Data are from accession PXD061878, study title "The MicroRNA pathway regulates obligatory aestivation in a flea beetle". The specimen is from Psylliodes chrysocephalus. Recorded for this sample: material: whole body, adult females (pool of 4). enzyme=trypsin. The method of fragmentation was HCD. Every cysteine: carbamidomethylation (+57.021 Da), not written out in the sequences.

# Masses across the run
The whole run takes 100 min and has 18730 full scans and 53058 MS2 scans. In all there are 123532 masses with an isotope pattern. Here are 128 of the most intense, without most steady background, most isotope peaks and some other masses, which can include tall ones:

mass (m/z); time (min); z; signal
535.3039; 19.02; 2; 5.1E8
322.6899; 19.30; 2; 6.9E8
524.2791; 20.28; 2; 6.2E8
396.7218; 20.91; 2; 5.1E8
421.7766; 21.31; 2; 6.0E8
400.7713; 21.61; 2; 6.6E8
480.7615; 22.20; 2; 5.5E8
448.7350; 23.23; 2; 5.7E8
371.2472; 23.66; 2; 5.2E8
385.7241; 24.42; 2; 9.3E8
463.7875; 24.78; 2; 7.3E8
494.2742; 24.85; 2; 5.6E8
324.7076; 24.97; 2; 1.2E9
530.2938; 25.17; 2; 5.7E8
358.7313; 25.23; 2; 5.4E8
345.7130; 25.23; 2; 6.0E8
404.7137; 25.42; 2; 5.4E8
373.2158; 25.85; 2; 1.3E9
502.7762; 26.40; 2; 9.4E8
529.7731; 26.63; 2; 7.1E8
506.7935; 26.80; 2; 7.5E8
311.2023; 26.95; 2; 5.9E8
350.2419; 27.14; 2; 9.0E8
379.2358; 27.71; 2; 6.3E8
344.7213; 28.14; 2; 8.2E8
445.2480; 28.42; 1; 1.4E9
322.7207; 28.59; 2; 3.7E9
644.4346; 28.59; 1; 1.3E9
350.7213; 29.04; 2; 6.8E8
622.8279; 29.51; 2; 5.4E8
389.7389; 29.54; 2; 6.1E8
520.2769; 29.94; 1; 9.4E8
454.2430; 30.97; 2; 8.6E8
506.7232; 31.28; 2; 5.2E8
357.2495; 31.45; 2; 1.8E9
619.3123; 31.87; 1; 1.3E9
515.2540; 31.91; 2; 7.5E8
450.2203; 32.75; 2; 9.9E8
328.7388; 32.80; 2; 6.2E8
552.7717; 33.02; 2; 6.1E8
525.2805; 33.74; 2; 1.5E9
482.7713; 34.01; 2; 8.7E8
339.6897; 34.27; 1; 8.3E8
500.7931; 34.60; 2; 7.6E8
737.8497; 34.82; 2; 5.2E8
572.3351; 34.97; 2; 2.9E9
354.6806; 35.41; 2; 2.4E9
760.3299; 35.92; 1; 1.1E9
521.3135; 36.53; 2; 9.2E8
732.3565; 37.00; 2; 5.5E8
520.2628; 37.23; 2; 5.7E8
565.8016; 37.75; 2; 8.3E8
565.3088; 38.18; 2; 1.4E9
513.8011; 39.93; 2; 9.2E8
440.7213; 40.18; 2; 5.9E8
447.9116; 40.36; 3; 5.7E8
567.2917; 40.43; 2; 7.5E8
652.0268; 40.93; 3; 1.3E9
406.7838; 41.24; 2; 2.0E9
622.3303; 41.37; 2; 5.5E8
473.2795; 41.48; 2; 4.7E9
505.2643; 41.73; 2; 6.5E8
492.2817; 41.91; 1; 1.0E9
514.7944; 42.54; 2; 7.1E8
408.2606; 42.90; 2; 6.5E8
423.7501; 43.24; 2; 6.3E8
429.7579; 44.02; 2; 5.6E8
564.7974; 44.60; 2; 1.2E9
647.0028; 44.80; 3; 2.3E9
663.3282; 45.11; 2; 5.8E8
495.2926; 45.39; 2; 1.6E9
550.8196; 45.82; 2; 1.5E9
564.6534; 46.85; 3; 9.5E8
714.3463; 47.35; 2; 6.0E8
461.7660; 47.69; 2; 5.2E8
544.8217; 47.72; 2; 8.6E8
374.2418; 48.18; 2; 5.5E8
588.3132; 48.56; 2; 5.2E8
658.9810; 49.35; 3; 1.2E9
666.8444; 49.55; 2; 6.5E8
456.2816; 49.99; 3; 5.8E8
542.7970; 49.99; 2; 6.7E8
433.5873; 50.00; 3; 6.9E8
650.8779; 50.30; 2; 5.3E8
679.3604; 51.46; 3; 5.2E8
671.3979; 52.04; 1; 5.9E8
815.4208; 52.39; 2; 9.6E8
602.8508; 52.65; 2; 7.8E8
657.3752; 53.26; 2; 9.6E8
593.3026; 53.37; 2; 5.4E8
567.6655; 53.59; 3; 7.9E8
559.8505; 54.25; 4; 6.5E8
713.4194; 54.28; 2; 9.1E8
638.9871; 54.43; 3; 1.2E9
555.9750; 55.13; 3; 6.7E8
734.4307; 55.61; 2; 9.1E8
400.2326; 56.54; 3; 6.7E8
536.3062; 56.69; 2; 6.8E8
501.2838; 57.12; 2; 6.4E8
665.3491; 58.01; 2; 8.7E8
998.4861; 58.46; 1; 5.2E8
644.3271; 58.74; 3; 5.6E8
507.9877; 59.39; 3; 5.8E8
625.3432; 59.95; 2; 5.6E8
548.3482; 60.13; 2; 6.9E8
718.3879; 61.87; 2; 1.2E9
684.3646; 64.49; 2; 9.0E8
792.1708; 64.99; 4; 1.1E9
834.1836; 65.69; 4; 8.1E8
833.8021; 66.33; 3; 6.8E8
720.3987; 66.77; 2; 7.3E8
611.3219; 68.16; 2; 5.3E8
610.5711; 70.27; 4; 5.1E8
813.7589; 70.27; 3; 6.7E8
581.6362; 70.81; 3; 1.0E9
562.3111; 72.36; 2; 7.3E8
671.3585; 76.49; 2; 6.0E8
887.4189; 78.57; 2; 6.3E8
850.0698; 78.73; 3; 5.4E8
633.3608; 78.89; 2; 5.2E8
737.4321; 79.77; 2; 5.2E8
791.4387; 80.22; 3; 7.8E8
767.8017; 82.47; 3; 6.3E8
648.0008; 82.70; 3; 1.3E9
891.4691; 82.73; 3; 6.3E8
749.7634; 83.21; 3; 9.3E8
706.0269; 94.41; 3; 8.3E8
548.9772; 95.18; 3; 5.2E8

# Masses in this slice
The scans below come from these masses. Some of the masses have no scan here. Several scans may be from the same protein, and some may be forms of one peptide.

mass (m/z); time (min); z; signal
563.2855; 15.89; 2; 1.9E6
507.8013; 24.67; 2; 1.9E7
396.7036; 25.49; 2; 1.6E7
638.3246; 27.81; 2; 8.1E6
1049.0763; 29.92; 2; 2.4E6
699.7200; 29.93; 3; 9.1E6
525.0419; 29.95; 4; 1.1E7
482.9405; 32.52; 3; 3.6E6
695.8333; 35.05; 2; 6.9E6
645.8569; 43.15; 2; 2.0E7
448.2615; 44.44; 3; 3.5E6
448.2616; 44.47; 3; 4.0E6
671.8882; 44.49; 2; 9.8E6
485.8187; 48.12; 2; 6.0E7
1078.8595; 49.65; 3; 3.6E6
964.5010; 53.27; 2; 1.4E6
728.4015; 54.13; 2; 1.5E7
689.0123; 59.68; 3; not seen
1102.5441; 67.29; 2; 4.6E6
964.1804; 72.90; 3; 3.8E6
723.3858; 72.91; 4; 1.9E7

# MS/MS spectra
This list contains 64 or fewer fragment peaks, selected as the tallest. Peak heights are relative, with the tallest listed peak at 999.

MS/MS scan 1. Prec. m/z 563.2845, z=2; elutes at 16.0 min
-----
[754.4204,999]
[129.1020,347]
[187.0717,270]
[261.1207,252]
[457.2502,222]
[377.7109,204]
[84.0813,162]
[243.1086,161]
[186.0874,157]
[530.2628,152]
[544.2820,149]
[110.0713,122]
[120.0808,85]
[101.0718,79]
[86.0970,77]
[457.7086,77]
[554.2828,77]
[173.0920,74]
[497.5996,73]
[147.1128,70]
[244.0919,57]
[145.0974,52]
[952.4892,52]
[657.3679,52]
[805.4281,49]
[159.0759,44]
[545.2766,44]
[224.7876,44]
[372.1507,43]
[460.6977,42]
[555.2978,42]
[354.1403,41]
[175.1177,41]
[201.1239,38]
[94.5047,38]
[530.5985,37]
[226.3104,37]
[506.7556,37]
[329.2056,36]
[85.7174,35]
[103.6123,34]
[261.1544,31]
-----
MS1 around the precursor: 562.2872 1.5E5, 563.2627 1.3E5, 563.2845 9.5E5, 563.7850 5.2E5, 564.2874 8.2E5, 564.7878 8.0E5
Proposed peptide: ADGQPLSPGQR, 0.99
Source protein: Basement membrane-specific heparan sulfate proteoglycan core protein (PSYICH_LOCUS13547, A0A9P0D2X8)
Peak labels:
  86.0970 Imm-L/I
  101.0718 Imm-Q
  159.0759 a2
  175.1177 y1
  186.0874 int. GQ
  187.0717 b2
  201.1239 int. LS
  244.0919 b3
  354.1403 b4-H2O
  372.1507 b4
  377.7109 y7^2+
  457.2502 y4
  544.2820 y5
  554.2828 precursor-H2O^2+
  657.3679 y6
  754.4204 y7

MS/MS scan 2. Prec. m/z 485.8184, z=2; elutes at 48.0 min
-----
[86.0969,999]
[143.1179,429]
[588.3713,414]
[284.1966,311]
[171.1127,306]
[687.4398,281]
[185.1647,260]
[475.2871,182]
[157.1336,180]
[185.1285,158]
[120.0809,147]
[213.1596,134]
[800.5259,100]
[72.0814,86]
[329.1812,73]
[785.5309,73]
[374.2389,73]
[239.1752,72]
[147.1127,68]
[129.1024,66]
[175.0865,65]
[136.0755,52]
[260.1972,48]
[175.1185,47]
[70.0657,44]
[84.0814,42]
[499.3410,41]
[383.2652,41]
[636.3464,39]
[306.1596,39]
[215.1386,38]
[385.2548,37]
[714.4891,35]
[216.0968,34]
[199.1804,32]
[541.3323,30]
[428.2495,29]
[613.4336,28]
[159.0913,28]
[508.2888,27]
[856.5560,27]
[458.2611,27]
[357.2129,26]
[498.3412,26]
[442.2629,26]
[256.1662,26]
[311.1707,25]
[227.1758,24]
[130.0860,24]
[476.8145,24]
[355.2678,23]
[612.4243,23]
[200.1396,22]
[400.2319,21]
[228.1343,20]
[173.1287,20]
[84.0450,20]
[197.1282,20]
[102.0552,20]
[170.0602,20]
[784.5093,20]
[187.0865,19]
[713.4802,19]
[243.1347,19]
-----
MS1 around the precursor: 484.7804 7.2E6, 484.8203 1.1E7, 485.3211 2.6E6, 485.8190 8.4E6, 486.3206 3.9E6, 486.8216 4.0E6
Proposed peptide: GLLVITNLK, 0.99
Source protein: Basement membrane-specific heparan sulfate proteoglycan core protein (PSYICH_LOCUS13547, A0A9P0D2X8)
Peak labels:
  72.0814 Imm-V
  84.0814 Imm-K-NH3
  86.0969 Imm-L/I
  129.1024 y1-H2O
  130.0860 y1-NH3
  143.1179 a2
  147.1127 y1
  171.1127 b2
  185.1647 int. LV-CO
  197.1282 int. IT-H2O
  199.1804 int. LL-CO
  200.1396 int. NL-CO
  213.1596 int. LV
  215.1386 int. IT
  216.0968 int. TN
  227.1758 int. LL
  228.1343 int. NL
  260.1972 y2
  284.1966 b3
  311.1707 int. ITN-H2O
  329.1812 int. ITN
  355.2678 a4
  357.2129 y3-NH3
  374.2389 y3
  383.2652 b4
  428.2495 int. VITN
  442.2629 int. ITNL
  458.2611 y4-NH3
  475.2871 y4
  476.8145 precursor-H2O^2+
  588.3713 y5
  687.4398 y6
  800.5259 y7

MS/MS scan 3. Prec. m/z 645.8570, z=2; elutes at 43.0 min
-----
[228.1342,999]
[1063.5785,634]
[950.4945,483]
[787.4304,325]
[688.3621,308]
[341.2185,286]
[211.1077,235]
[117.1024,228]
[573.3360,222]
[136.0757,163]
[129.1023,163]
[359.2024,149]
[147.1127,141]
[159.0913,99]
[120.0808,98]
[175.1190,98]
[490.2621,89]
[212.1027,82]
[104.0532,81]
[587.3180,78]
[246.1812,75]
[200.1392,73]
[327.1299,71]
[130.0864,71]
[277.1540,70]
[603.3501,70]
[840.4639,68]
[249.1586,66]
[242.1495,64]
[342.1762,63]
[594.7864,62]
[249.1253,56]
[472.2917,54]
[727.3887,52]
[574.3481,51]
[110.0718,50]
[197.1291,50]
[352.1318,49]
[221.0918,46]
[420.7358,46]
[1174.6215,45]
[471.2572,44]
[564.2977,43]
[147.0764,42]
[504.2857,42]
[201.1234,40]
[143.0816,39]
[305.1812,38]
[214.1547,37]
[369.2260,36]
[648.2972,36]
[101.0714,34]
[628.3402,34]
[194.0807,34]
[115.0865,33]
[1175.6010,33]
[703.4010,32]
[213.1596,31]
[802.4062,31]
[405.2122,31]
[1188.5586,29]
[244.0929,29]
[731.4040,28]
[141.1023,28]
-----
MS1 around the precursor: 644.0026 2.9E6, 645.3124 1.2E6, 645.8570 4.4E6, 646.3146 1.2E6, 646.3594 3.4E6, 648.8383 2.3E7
Proposed peptide: VQLYVDTLPSR, 0.99
Source protein: Basement membrane-specific heparan sulfate proteoglycan core protein (PSYICH_LOCUS13547, A0A9P0D2X8)
Peak labels:
  101.0714 Imm-Q
  136.0757 Imm-Y
  175.1190 y1
  200.1392 a2
  211.1077 b2-NH3
  214.1547 int. QL-CO
  228.1342 b2
  242.1495 int. QL
  249.1586 int. LY-CO
  277.1540 int. LY
  341.2185 b3
  342.1762 y3-NH3
  359.2024 y3
  405.2122 int. QLY
  472.2917 y4
  504.2857 b4
  573.3360 y5
  587.3180 y10-H2O^2+
  603.3501 b5
  688.3621 y6
  787.4304 y7
  802.4062 b7-NH3
  950.4945 y8
  1063.5785 y9
  1174.6215 y10-NH3

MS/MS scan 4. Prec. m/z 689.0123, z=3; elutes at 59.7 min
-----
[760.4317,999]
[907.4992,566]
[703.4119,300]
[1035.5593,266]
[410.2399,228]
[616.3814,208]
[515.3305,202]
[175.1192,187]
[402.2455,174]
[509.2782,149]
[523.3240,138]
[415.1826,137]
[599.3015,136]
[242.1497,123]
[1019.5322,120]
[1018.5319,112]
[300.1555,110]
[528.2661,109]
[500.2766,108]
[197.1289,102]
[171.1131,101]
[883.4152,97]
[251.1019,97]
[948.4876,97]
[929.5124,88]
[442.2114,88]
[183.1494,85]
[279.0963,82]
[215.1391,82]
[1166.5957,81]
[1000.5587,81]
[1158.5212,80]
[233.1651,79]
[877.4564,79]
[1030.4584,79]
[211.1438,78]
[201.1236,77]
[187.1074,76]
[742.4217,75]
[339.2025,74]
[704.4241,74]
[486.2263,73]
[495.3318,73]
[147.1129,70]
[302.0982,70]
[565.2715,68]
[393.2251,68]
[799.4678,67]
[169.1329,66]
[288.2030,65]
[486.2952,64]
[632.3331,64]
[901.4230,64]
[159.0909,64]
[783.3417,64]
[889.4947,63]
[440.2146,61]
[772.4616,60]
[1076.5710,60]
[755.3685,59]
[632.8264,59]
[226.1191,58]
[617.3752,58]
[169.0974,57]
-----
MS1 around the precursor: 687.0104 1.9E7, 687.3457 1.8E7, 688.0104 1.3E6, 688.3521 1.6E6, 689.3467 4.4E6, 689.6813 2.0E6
Proposed peptide: LGEDLASNTEQFGSTLNIR, 0.99
Source protein: Basement membrane-specific heparan sulfate proteoglycan core protein (PSYICH_LOCUS13547, A0A9P0D2X8)
Peak labels:
  171.1131 b2
  175.1192 y1
  197.1289 int. TL-H2O
  215.1391 int. TL
  288.2030 y2
  300.1555 b3
  302.0982 int. GED
  402.2455 y3
  415.1826 b4
  509.2782 y9-H2O^2+
  515.3305 y4
  528.2661 b5
  599.3015 b6
  616.3814 y5
  703.4119 y6
  742.4217 y7-H2O
  760.4317 y7
  883.4152 b9-H2O
  889.4947 y8-H2O
  901.4230 b9
  907.4992 y8
  1018.5319 y9-NH3
  1019.5322 y9-NH3 M+1
  1035.5593 y9
  1158.5212 b11

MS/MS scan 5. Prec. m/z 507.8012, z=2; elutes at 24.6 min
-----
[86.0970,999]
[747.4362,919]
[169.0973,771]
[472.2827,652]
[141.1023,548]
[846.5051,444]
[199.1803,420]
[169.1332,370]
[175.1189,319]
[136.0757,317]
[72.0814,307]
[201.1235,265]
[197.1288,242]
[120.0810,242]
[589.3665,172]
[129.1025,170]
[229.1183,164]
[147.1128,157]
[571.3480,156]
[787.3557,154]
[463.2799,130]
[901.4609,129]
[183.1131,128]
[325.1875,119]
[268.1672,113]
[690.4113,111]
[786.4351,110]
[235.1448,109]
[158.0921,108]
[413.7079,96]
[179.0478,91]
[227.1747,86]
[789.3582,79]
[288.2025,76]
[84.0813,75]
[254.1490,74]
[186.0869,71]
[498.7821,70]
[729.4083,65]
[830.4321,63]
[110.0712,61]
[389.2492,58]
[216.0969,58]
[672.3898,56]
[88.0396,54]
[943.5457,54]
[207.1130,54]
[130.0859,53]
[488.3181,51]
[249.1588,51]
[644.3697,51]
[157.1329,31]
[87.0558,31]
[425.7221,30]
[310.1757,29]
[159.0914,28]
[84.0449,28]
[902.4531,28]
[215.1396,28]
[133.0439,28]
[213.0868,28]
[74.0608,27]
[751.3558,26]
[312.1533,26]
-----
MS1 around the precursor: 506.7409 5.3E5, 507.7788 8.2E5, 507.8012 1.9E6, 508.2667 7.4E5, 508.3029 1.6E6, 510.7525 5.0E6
Proposed peptide: APVGTTVTLR, 0.99
Source protein: Basement membrane-specific heparan sulfate proteoglycan core protein (PSYICH_LOCUS13547, A0A9P0D2X8)
Peak labels:
  72.0814 Imm-V
  74.0608 Imm-T
  86.0970 Imm-L/I
  141.1023 a2
  158.0921 y1-NH3
  169.0973 b2
  169.1332 int. PV-CO
  175.1189 y1
  183.1131 int. TV-H2O
  197.1288 int. PV
  201.1235 int. TV
  215.1396 int. TL
  254.1490 int. PVG
  268.1672 b3
  288.2025 y2
  325.1875 b4
  389.2492 y3
  463.2799 y9-H2O^2+
  472.2827 y9^2+
  488.3181 y4
  589.3665 y5
  690.4113 y6
  747.4362 y7
  846.5051 y8

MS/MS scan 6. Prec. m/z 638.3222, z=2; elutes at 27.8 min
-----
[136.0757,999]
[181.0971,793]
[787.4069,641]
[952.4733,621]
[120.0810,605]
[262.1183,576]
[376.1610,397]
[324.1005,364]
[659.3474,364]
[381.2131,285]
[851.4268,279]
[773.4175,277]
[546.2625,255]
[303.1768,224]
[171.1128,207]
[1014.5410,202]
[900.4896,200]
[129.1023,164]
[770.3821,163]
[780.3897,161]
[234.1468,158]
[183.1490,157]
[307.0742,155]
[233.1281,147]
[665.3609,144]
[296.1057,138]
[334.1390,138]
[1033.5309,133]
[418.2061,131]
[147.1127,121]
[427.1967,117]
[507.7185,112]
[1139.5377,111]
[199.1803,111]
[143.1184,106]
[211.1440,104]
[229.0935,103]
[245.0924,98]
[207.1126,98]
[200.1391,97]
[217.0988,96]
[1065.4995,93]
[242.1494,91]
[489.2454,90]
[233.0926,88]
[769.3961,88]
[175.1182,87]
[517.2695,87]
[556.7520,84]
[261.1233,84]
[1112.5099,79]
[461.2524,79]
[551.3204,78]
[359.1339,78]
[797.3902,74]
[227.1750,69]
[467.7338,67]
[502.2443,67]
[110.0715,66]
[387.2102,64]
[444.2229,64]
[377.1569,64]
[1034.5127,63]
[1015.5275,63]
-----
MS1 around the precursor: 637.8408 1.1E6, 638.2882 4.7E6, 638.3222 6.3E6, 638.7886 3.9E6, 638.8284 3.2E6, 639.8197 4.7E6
Proposed peptide: FNNIQLQDAGR, 0.90
Source protein: Basement membrane-specific heparan sulfate proteoglycan core protein (PSYICH_LOCUS13547, A0A9P0D2X8)
Peak labels:
  120.0810 Imm-F
  175.1182 y1
  245.0924 b2-NH3
  262.1183 b2
  303.1768 y3
  359.1339 b3-NH3
  376.1610 b3
  418.2061 y4
  461.2524 a4
  489.2454 b4
  546.2625 y5
  659.3474 y6
  769.3961 y7-H2O
  770.3821 y7-NH3
  787.4069 y7
  900.4896 y8
  1014.5410 y9
Further peaks fit a co-eluting peptide: YCTADNGIFSK (2+), giving y1 147.1127, y2 234.1468, b2 324.1005, y3 381.2131, y5 551.3204, y6 665.3609, y7 780.3897, y8 851.4268, y9 952.4733, y10 1112.5099

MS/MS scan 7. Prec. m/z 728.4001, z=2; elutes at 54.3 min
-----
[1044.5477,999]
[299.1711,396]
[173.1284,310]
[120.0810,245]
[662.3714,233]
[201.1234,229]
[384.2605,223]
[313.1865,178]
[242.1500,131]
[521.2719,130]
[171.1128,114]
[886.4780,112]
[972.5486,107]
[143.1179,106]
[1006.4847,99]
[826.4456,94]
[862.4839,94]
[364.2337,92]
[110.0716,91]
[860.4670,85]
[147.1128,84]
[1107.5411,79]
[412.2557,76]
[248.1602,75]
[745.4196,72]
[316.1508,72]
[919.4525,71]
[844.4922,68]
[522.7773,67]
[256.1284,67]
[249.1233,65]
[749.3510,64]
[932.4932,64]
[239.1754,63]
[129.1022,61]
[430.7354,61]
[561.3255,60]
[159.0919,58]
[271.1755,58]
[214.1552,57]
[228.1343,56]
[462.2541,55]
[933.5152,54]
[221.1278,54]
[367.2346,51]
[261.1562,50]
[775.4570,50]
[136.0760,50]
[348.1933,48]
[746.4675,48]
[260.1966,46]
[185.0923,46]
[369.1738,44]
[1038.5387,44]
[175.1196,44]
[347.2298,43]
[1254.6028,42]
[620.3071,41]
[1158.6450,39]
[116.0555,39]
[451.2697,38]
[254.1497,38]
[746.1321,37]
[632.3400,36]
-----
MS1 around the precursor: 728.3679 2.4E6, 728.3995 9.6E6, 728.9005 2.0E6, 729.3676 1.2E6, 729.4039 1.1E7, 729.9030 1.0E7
Proposed peptide: AVAGIPSPTITWSR, 0.99
Source protein: Basement membrane-specific heparan sulfate proteoglycan core protein (PSYICH_LOCUS13547, A0A9P0D2X8)
Peak labels:
  143.1179 a2
  159.0919 Imm-W
  171.1128 b2
  175.1196 y1
  214.1552 a3
  228.1343 int. VAG
  242.1500 b3
  271.1755 a4
  299.1711 b4
  384.2605 a5
  412.2557 b5
  430.7354 y7^2+
  522.7773 y9^2+
  860.4670 y7
  1044.5477 y9

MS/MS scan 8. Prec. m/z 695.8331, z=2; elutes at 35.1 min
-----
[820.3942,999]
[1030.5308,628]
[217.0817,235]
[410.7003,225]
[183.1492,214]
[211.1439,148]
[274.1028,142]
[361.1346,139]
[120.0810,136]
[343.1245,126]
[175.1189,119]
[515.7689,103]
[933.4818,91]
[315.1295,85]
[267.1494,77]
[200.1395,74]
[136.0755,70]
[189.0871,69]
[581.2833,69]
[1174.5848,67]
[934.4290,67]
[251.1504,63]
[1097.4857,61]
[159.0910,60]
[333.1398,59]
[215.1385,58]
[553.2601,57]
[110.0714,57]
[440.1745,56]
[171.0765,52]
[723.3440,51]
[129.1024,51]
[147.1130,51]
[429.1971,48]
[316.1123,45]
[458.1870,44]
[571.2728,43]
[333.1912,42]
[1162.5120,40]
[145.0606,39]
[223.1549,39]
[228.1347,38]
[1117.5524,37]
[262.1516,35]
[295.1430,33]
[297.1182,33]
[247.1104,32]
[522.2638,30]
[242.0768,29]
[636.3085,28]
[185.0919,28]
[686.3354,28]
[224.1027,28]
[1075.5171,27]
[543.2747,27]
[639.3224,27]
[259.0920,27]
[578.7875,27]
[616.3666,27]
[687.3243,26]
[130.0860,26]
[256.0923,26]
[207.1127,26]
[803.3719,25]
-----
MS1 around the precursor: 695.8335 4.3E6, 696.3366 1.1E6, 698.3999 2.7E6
Proposed peptide: TDGSPLPSNAFER, 0.99
Source protein: Basement membrane-specific heparan sulfate proteoglycan core protein (PSYICH_LOCUS13547, A0A9P0D2X8)
Peak labels:
  120.0810 Imm-F
  145.0606 int. GS
  175.1189 y1
  183.1492 int. PL-CO
  185.0919 int. SP
  189.0871 a2
  211.1439 int. PL
  217.0817 b2
  256.0923 b3-H2O
  274.1028 b3
  333.1398 a4
  343.1245 b4-H2O
  361.1346 b4
  410.7003 y7^2+
  440.1745 b5-H2O
  458.1870 b5
  515.7689 y9^2+
  522.2638 y4
  543.2747 a6
  553.2601 b6-H2O
  571.2728 b6
  578.7875 y11-H2O^2+
  636.3085 y5
  687.3243 precursor-NH3^2+
  723.3440 y6
  803.3719 y7-NH3
  820.3942 y7
  933.4818 y8
  1030.5308 y9
  1117.5524 y10
  1174.5848 y11

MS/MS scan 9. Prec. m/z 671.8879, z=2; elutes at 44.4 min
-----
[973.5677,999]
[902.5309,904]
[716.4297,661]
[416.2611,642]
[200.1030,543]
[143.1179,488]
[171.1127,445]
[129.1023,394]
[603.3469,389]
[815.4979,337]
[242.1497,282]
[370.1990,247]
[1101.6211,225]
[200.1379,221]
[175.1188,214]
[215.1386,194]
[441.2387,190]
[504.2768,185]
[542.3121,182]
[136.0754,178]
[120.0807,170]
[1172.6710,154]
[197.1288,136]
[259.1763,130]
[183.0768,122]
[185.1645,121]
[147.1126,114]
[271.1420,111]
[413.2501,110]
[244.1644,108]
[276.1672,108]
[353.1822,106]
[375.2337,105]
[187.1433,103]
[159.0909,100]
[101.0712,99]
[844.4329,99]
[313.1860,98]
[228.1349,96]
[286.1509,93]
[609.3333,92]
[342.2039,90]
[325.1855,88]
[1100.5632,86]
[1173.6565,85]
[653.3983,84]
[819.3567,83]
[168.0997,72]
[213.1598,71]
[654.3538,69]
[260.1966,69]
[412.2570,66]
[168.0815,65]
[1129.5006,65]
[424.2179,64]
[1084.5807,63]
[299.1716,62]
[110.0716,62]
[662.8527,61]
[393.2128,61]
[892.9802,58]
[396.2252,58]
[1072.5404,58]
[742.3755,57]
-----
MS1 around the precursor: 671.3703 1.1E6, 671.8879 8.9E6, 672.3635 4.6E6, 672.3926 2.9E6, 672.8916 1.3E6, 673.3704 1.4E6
Proposed peptide: GIAQASVIVEVTR, 0.99
Source protein: Basement membrane-specific heparan sulfate proteoglycan core protein (PSYICH_LOCUS13547, A0A9P0D2X8)
Peak labels:
  101.0712 Imm-Q
  143.1179 a2
  171.1127 b2
  175.1188 y1
  185.1645 int. VI-CO
  200.1030 int. AQ
  213.1598 int. VI
  242.1497 b3
  271.1420 int. AQA
  276.1672 y2
  313.1860 int. IAQ
  342.2039 int. IVE
  353.1822 b4-NH3
  375.2337 y3
  424.2179 b5-NH3
  504.2768 y4
  542.3121 y10-H2O^2+
  603.3469 y5
  609.3333 b7-H2O
  716.4297 y6
  815.4979 y7
  902.5309 y8
  973.5677 y9
  1101.6211 y10
  1172.6710 y11

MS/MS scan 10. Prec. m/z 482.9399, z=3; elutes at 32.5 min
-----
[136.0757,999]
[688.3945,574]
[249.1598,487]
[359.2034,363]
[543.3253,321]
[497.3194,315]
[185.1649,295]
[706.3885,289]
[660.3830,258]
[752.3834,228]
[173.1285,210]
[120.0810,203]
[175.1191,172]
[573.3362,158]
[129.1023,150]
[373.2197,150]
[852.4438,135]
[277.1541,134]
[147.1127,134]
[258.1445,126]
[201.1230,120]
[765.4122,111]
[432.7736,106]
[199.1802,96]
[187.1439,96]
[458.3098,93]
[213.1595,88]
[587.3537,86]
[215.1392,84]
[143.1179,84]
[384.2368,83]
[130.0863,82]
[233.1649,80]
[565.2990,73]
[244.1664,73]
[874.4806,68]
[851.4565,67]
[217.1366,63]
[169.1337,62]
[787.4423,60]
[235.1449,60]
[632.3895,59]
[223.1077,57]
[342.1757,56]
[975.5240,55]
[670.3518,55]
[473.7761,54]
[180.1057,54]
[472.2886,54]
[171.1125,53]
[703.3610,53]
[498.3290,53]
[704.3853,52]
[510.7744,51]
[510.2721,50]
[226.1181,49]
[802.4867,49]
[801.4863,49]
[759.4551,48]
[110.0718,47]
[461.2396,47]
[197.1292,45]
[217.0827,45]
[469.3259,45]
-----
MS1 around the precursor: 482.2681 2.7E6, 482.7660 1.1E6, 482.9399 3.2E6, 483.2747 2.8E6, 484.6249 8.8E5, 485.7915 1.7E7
Relative to scan 3, this peptide measures about 156.10 Da heavier. Recurring here: scan 3's y1, y3, y4 and y5. Moved by the same mass: scan 3's b2 to 384.2368 (b3 here), b3 to 497.3194 (b4 here), b4 to 660.3830 (b5 here), b5 to 759.4551 (b6 here).
Proposed peptide: RVQLYVDTLPSR, 0.99
Source protein: Basement membrane-specific heparan sulfate proteoglycan core protein (PSYICH_LOCUS13547, A0A9P0D2X8)
Peak labels:
  120.0810 b2-NH3^2+
  136.0757 Imm-Y
  175.1191 y1
  180.1057 y3^2+
  187.1439 int. TL-CO
  197.1292 int. TL-H2O
  215.1392 int. TL
  217.0827 int. DT
  249.1598 b4^2+
  277.1541 int. LY
  342.1757 y3-NH3
  359.2034 y3
  384.2368 b3
  469.3259 a4
  472.2886 y4
  497.3194 b4
  573.3362 y5
  632.3895 a5
  660.3830 b5
  670.3518 y6-H2O
  759.4551 b6
  874.4806 b7
  975.5240 b8

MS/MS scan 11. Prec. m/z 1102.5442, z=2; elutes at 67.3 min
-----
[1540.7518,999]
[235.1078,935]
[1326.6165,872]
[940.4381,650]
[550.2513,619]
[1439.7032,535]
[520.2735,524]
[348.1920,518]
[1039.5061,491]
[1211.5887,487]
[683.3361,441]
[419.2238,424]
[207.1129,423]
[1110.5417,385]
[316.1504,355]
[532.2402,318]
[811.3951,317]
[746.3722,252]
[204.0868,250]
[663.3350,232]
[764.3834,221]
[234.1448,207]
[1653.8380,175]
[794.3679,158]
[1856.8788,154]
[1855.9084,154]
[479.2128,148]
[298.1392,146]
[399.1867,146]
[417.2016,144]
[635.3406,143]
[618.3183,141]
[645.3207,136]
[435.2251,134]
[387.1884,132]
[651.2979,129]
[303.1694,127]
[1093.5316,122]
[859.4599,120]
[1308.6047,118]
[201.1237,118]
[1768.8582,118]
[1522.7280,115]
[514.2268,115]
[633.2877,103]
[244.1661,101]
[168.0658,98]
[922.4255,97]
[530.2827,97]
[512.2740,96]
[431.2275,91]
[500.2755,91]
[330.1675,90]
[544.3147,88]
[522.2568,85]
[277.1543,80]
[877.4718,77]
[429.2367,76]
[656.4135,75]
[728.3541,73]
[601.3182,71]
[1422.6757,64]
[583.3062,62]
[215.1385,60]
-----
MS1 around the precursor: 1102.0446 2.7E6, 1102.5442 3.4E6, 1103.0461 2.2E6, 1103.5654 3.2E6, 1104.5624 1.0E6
Proposed peptide: AYLSDITLDTAVEQYTGQSK via the M+1 peak, 0.99
Source protein: Basement membrane-specific heparan sulfate proteoglycan core protein (PSYICH_LOCUS13547, A0A9P0D2X8)
Peak labels:
  201.1237 int. LS
  207.1129 a2
  215.1385 int. IT
  234.1448 y2
  235.1078 b2
  277.1543 int. YL
  298.1392 int. LSD-H2O
  316.1504 int. LSD
  330.1675 int. DIT
  348.1920 b3
  387.1884 int. DTAV
  417.2016 int. SDIT
  419.2238 y4
  429.2367 int. LSDI
  435.2251 b4
  479.2128 int. YLSD
  520.2735 y5
  522.2568 a5
  532.2402 b5-H2O
  550.2513 b5
  635.3406 a6
  645.3207 b6-H2O
  663.3350 b6
  683.3361 y6
  746.3722 b7-H2O
  764.3834 b7
  794.3679 y7-NH3
  811.3951 y7
  859.4599 b8-H2O
  877.4718 b8
  922.4255 y8-H2O
  940.4381 y8
  1039.5061 y9
  1093.5316 b10
  1110.5417 y10
  1211.5887 y11
  1308.6047 y12-H2O
  1326.6165 y12
  1422.6757 y13-NH3
  1439.7032 y13
  1522.7280 y14-H2O
  1540.7518 y14
  1653.8380 y15
  1768.8582 y16
  1855.9084 y17

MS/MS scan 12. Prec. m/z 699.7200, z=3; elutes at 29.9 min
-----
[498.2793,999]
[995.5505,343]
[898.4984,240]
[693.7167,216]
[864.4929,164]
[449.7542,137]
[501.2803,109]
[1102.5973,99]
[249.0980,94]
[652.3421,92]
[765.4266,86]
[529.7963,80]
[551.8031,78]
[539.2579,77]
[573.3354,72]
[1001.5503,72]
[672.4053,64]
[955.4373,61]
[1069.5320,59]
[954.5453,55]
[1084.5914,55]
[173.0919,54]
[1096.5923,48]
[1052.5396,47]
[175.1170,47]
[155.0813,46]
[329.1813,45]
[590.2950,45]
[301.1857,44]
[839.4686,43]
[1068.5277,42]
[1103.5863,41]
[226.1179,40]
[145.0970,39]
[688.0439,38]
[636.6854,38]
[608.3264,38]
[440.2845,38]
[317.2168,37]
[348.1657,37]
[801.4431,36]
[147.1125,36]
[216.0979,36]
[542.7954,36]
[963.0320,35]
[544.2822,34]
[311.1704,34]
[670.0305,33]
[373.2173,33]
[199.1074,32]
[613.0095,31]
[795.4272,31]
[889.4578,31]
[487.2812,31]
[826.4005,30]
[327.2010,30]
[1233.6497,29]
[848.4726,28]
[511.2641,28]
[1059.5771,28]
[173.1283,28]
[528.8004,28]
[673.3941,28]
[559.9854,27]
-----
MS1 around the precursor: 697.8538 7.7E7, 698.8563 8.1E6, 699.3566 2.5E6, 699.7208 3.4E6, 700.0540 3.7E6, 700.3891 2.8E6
Proposed peptide: ATASAHIIVHTPPEVTVTPR, 0.99
Source protein: Basement membrane-specific heparan sulfate proteoglycan core protein (PSYICH_LOCUS13547, A0A9P0D2X8)
Peak labels:
  145.0970 a2
  155.0813 b2-H2O
  173.0919 b2
  175.1170 y1
  199.1074 int. TP
  226.1179 b3-H2O
  373.2173 y3
  449.7542 y8^2+
  498.2793 y9^2+
  501.2803 b10^2+
  511.2641 a6
  539.2579 b6
  542.7954 b11-H2O^2+
  551.8031 b11^2+
  573.3354 y5
  608.3264 y11-H2O^2+
  652.3421 b7
  672.4053 y6
  693.7167 precursor-H2O^3+
  765.4266 b8
  801.4431 y7
  839.4686 y15-H2O^2+
  848.4726 y15^2+
  864.4929 b9
  898.4984 y8
  963.0320 y18^2+
  995.5505 y9
  1001.5503 b10
  1084.5914 b11-H2O
  1096.5923 y10
  1102.5973 b11
  1233.6497 y11

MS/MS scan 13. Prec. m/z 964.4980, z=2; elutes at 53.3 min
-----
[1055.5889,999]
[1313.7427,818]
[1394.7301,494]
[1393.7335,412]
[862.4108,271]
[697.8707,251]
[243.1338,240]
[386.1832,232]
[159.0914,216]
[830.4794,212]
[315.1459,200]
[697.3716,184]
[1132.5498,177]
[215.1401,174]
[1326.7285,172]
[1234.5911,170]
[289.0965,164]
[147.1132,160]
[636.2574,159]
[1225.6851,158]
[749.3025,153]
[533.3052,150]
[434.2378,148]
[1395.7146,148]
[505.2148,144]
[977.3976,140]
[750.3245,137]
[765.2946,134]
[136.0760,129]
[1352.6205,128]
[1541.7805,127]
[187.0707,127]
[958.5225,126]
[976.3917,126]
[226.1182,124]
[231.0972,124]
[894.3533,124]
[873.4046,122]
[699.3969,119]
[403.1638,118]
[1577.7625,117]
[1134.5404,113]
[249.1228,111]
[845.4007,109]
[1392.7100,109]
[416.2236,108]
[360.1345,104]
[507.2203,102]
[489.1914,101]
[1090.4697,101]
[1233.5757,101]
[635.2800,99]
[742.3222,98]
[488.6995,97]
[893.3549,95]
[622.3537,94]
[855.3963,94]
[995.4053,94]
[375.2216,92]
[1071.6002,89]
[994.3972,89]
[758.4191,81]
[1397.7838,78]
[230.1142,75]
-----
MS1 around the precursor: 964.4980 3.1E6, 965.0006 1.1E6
Proposed peptide: LECQATGIPQPTVVWTK, 0.99
Source protein: Basement membrane-specific heparan sulfate proteoglycan core protein (PSYICH_LOCUS13547, A0A9P0D2X8)
Peak labels:
  147.1132 y1
  159.0914 Imm-W
  215.1401 a2
  230.1142 int. ATG
  243.1338 b2
  360.1345 int. CQA
  403.1638 b3
  416.2236 y3-H2O
  434.2378 y3
  533.3052 y4
  622.3537 int. PQPTVV
  699.3969 y13^2+
  742.3222 b7-H2O
  830.4794 y7
  855.3963 b8-H2O
  873.4046 b8
  958.5225 y8
  1055.5889 y9
  1225.6851 y11
  1326.7285 y12
  1395.7146 b13
  1397.7838 y13

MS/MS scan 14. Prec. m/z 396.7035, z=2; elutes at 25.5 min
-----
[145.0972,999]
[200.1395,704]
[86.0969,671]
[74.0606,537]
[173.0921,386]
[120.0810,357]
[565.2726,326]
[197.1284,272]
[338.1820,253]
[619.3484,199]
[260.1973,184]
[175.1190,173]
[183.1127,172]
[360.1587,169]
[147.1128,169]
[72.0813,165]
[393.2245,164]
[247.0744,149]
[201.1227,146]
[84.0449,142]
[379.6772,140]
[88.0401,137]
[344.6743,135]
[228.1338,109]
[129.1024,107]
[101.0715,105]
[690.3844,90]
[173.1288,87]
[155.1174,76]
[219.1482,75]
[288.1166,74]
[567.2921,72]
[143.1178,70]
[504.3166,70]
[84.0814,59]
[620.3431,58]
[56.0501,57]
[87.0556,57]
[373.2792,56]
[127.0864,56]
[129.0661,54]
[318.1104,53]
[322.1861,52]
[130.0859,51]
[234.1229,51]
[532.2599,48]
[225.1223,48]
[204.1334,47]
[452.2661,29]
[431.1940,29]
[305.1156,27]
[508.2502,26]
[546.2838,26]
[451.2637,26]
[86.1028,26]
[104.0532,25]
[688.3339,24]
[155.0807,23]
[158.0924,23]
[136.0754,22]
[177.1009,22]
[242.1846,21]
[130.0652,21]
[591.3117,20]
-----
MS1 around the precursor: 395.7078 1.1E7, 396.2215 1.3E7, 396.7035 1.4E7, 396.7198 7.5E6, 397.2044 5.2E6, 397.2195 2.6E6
Proposed peptide: NLGDAFR, 0.80
Source protein: Basement membrane-specific heparan sulfate proteoglycan core protein (PSYICH_LOCUS13547, A0A9P0D2X8), if the peptide is right
Peak labels:
  86.0969 Imm-L/I
  87.0556 a1
  88.0401 Imm-D
  120.0810 Imm-F
  158.0924 y1-NH3
  175.1190 y1
  200.1395 a2
  228.1338 b2
  322.1861 y2
  393.2245 y3
  508.2502 y4
  565.2726 y5

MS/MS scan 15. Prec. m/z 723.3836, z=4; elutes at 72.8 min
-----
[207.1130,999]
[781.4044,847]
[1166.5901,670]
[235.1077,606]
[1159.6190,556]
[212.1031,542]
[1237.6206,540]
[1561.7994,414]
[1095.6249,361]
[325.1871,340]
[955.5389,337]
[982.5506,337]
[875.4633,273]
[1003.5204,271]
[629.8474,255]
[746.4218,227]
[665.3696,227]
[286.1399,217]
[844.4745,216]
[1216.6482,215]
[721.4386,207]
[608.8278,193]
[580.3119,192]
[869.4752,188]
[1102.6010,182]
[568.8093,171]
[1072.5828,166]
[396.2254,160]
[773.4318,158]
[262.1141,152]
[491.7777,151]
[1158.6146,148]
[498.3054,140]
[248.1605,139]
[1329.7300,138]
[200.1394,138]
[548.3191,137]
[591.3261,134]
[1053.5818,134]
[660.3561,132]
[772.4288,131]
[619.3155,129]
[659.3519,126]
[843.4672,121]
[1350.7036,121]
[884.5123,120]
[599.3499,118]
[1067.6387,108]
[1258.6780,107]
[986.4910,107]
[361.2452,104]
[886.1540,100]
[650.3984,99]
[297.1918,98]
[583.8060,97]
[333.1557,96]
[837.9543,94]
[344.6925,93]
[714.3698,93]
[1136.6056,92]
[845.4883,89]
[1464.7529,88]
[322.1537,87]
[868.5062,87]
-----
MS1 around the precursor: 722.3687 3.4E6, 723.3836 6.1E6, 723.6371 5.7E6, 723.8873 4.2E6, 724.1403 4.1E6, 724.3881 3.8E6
Proposed peptide: YALSRPPVAFNLPNIAYQEFTHLTK, 0.99
Source protein: Basement membrane-specific heparan sulfate proteoglycan core protein (PSYICH_LOCUS13547, A0A9P0D2X8)
Peak labels:
  207.1130 a2
  212.1031 int. PN
  235.1077 b2
  248.1605 y2
  325.1871 int. NLP
  333.1557 int. AFN
  344.6925 b6^2+
  361.2452 y3
  396.2254 int. PNIA
  498.3054 y4
  591.3261 b5
  599.3499 y5
  608.8278 b11^2+
  619.3155 y10^2+
  665.3696 b12^2+
  746.4218 y6
  781.4044 y13^2+
  837.9543 y14^2+
  875.4633 y7
  886.1540 y23^3+
  955.5389 b9
  986.4910 y8-NH3
  1003.5204 y8
  1102.6010 b10
  1166.5901 y9
  1216.6482 b11
  1237.6206 y10
  1329.7300 b12
  1350.7036 y11
  1464.7529 y12
  1561.7994 y13

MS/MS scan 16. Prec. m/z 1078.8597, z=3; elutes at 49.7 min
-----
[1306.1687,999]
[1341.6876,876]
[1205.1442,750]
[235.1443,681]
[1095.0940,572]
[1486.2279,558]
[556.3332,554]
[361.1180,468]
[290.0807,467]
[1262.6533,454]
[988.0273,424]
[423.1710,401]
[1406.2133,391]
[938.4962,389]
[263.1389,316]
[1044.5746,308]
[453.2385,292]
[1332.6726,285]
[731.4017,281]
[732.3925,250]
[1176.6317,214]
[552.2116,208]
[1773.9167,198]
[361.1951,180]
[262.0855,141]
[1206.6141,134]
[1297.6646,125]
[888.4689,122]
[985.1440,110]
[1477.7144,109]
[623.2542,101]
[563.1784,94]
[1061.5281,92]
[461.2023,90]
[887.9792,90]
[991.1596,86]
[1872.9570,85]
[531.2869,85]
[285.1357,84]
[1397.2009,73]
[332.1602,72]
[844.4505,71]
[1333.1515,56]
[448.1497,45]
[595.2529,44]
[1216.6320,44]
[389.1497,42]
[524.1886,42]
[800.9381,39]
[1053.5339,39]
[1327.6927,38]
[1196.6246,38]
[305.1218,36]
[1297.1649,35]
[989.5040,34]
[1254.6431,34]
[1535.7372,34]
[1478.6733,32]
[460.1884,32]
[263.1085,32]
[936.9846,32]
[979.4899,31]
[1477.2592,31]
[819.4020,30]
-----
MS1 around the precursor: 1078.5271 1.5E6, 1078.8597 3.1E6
Proposed peptide: YVCEASDGYTIVTSSVNLNVGVPHDQRPR via the M+1 peak, 0.99
Source protein: Basement membrane-specific heparan sulfate proteoglycan core protein (PSYICH_LOCUS13547, A0A9P0D2X8)
Peak labels:
  235.1443 a2
  262.0855 int. CE-CO
  263.1389 b2
  290.0807 int. CE
  361.1180 int. CEA
  389.1497 int. VCE
  423.1710 b3
  448.1497 int. CEAS
  453.2385 y7^2+
  460.1884 int. VCEA
  531.2869 y9^2+
  552.2116 b4
  556.3332 y4
  595.2529 a5
  623.2542 b5
  800.9381 y14^2+
  844.4505 y15^2+
  887.9792 y16^2+
  938.4962 y17^2+
  988.0273 y18^2+
  1044.5746 y19^2+
  1095.0940 y20^2+
  1176.6317 y21^2+
  1196.6246 y22-NH3^2+
  1205.1442 y22^2+
  1262.6533 y23^2+
  1297.1649 y24-H2O^2+
  1297.6646 y24-NH3^2+
  1306.1687 y24^2+
  1332.6726 y25-H2O^2+
  1333.1515 y25-NH3^2+
  1341.6876 y25^2+
  1397.2009 y26-H2O^2+
  1406.2133 y26^2+
  1477.7144 y27-NH3^2+
  1486.2279 y27^2+
  1535.7372 y28^2+

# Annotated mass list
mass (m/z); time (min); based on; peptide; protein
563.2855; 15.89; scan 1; ADGQPLSPGQR; Basement membrane-specific heparan sulfate proteoglycan core protein (A0A9P0D2X8)
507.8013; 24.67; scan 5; APVGTTVTLR; Basement membrane-specific heparan sulfate proteoglycan core protein (A0A9P0D2X8)
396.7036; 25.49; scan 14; NLGDAFR (uncertain); Basement membrane-specific heparan sulfate proteoglycan core protein (A0A9P0D2X8), if the peptide is right
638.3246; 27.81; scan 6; FNNIQLQDAGR; Basement membrane-specific heparan sulfate proteoglycan core protein (A0A9P0D2X8)
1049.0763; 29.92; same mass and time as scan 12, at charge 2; ATASAHIIVHTPPEVTVTPR; Basement membrane-specific heparan sulfate proteoglycan core protein (A0A9P0D2X8)
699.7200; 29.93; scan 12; ATASAHIIVHTPPEVTVTPR; Basement membrane-specific heparan sulfate proteoglycan core protein (A0A9P0D2X8)
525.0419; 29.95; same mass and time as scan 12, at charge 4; ATASAHIIVHTPPEVTVTPR; Basement membrane-specific heparan sulfate proteoglycan core protein (A0A9P0D2X8)
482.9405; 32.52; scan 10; RVQLYVDTLPSR; Basement membrane-specific heparan sulfate proteoglycan core protein (A0A9P0D2X8)
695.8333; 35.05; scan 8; TDGSPLPSNAFER; Basement membrane-specific heparan sulfate proteoglycan core protein (A0A9P0D2X8)
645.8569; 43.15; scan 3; VQLYVDTLPSR; Basement membrane-specific heparan sulfate proteoglycan core protein (A0A9P0D2X8)
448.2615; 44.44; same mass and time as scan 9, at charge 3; GIAQASVIVEVTR; Basement membrane-specific heparan sulfate proteoglycan core protein (A0A9P0D2X8)
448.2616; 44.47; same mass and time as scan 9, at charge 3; GIAQASVIVEVTR; Basement membrane-specific heparan sulfate proteoglycan core protein (A0A9P0D2X8)
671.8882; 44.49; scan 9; GIAQASVIVEVTR; Basement membrane-specific heparan sulfate proteoglycan core protein (A0A9P0D2X8)
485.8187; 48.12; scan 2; GLLVITNLK; Basement membrane-specific heparan sulfate proteoglycan core protein (A0A9P0D2X8)
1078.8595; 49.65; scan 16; YVCEASDGYTIVTSSVNLNVGVPHDQRPR via the M+1 peak; Basement membrane-specific heparan sulfate proteoglycan core protein (A0A9P0D2X8)
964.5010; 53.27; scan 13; LECQATGIPQPTVVWTK; Basement membrane-specific heparan sulfate proteoglycan core protein (A0A9P0D2X8)
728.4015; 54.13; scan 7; AVAGIPSPTITWSR; Basement membrane-specific heparan sulfate proteoglycan core protein (A0A9P0D2X8)
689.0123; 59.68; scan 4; LGEDLASNTEQFGSTLNIR; Basement membrane-specific heparan sulfate proteoglycan core protein (A0A9P0D2X8)
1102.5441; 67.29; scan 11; AYLSDITLDTAVEQYTGQSK via the M+1 peak; Basement membrane-specific heparan sulfate proteoglycan core protein (A0A9P0D2X8)
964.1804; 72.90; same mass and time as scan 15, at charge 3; YALSRPPVAFNLPNIAYQEFTHLTK; Basement membrane-specific heparan sulfate proteoglycan core protein (A0A9P0D2X8)
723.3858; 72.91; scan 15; YALSRPPVAFNLPNIAYQEFTHLTK; Basement membrane-specific heparan sulfate proteoglycan core protein (A0A9P0D2X8)

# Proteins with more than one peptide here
- Scans 1, 2, 3, 4, 5, 6, 7, 8, 9, 10, 11, 12, 13, 15 and 16: 15 peptides of Basement membrane-specific heparan sulfate proteoglycan core protein (PSYICH_LOCUS13547, A0A9P0D2X8). These scans cover residues 2346-2365, 2517-2525, 2532-2560, 2595-2605, 2780-2798, 2817-2829, 2857-2870, 2912-2931, 2945-2961, 2968-2992, 3012-3023, 3099-3111, 3207-3217 and 3255-3264 of its 4245 residues. Scan 14 may belong here too.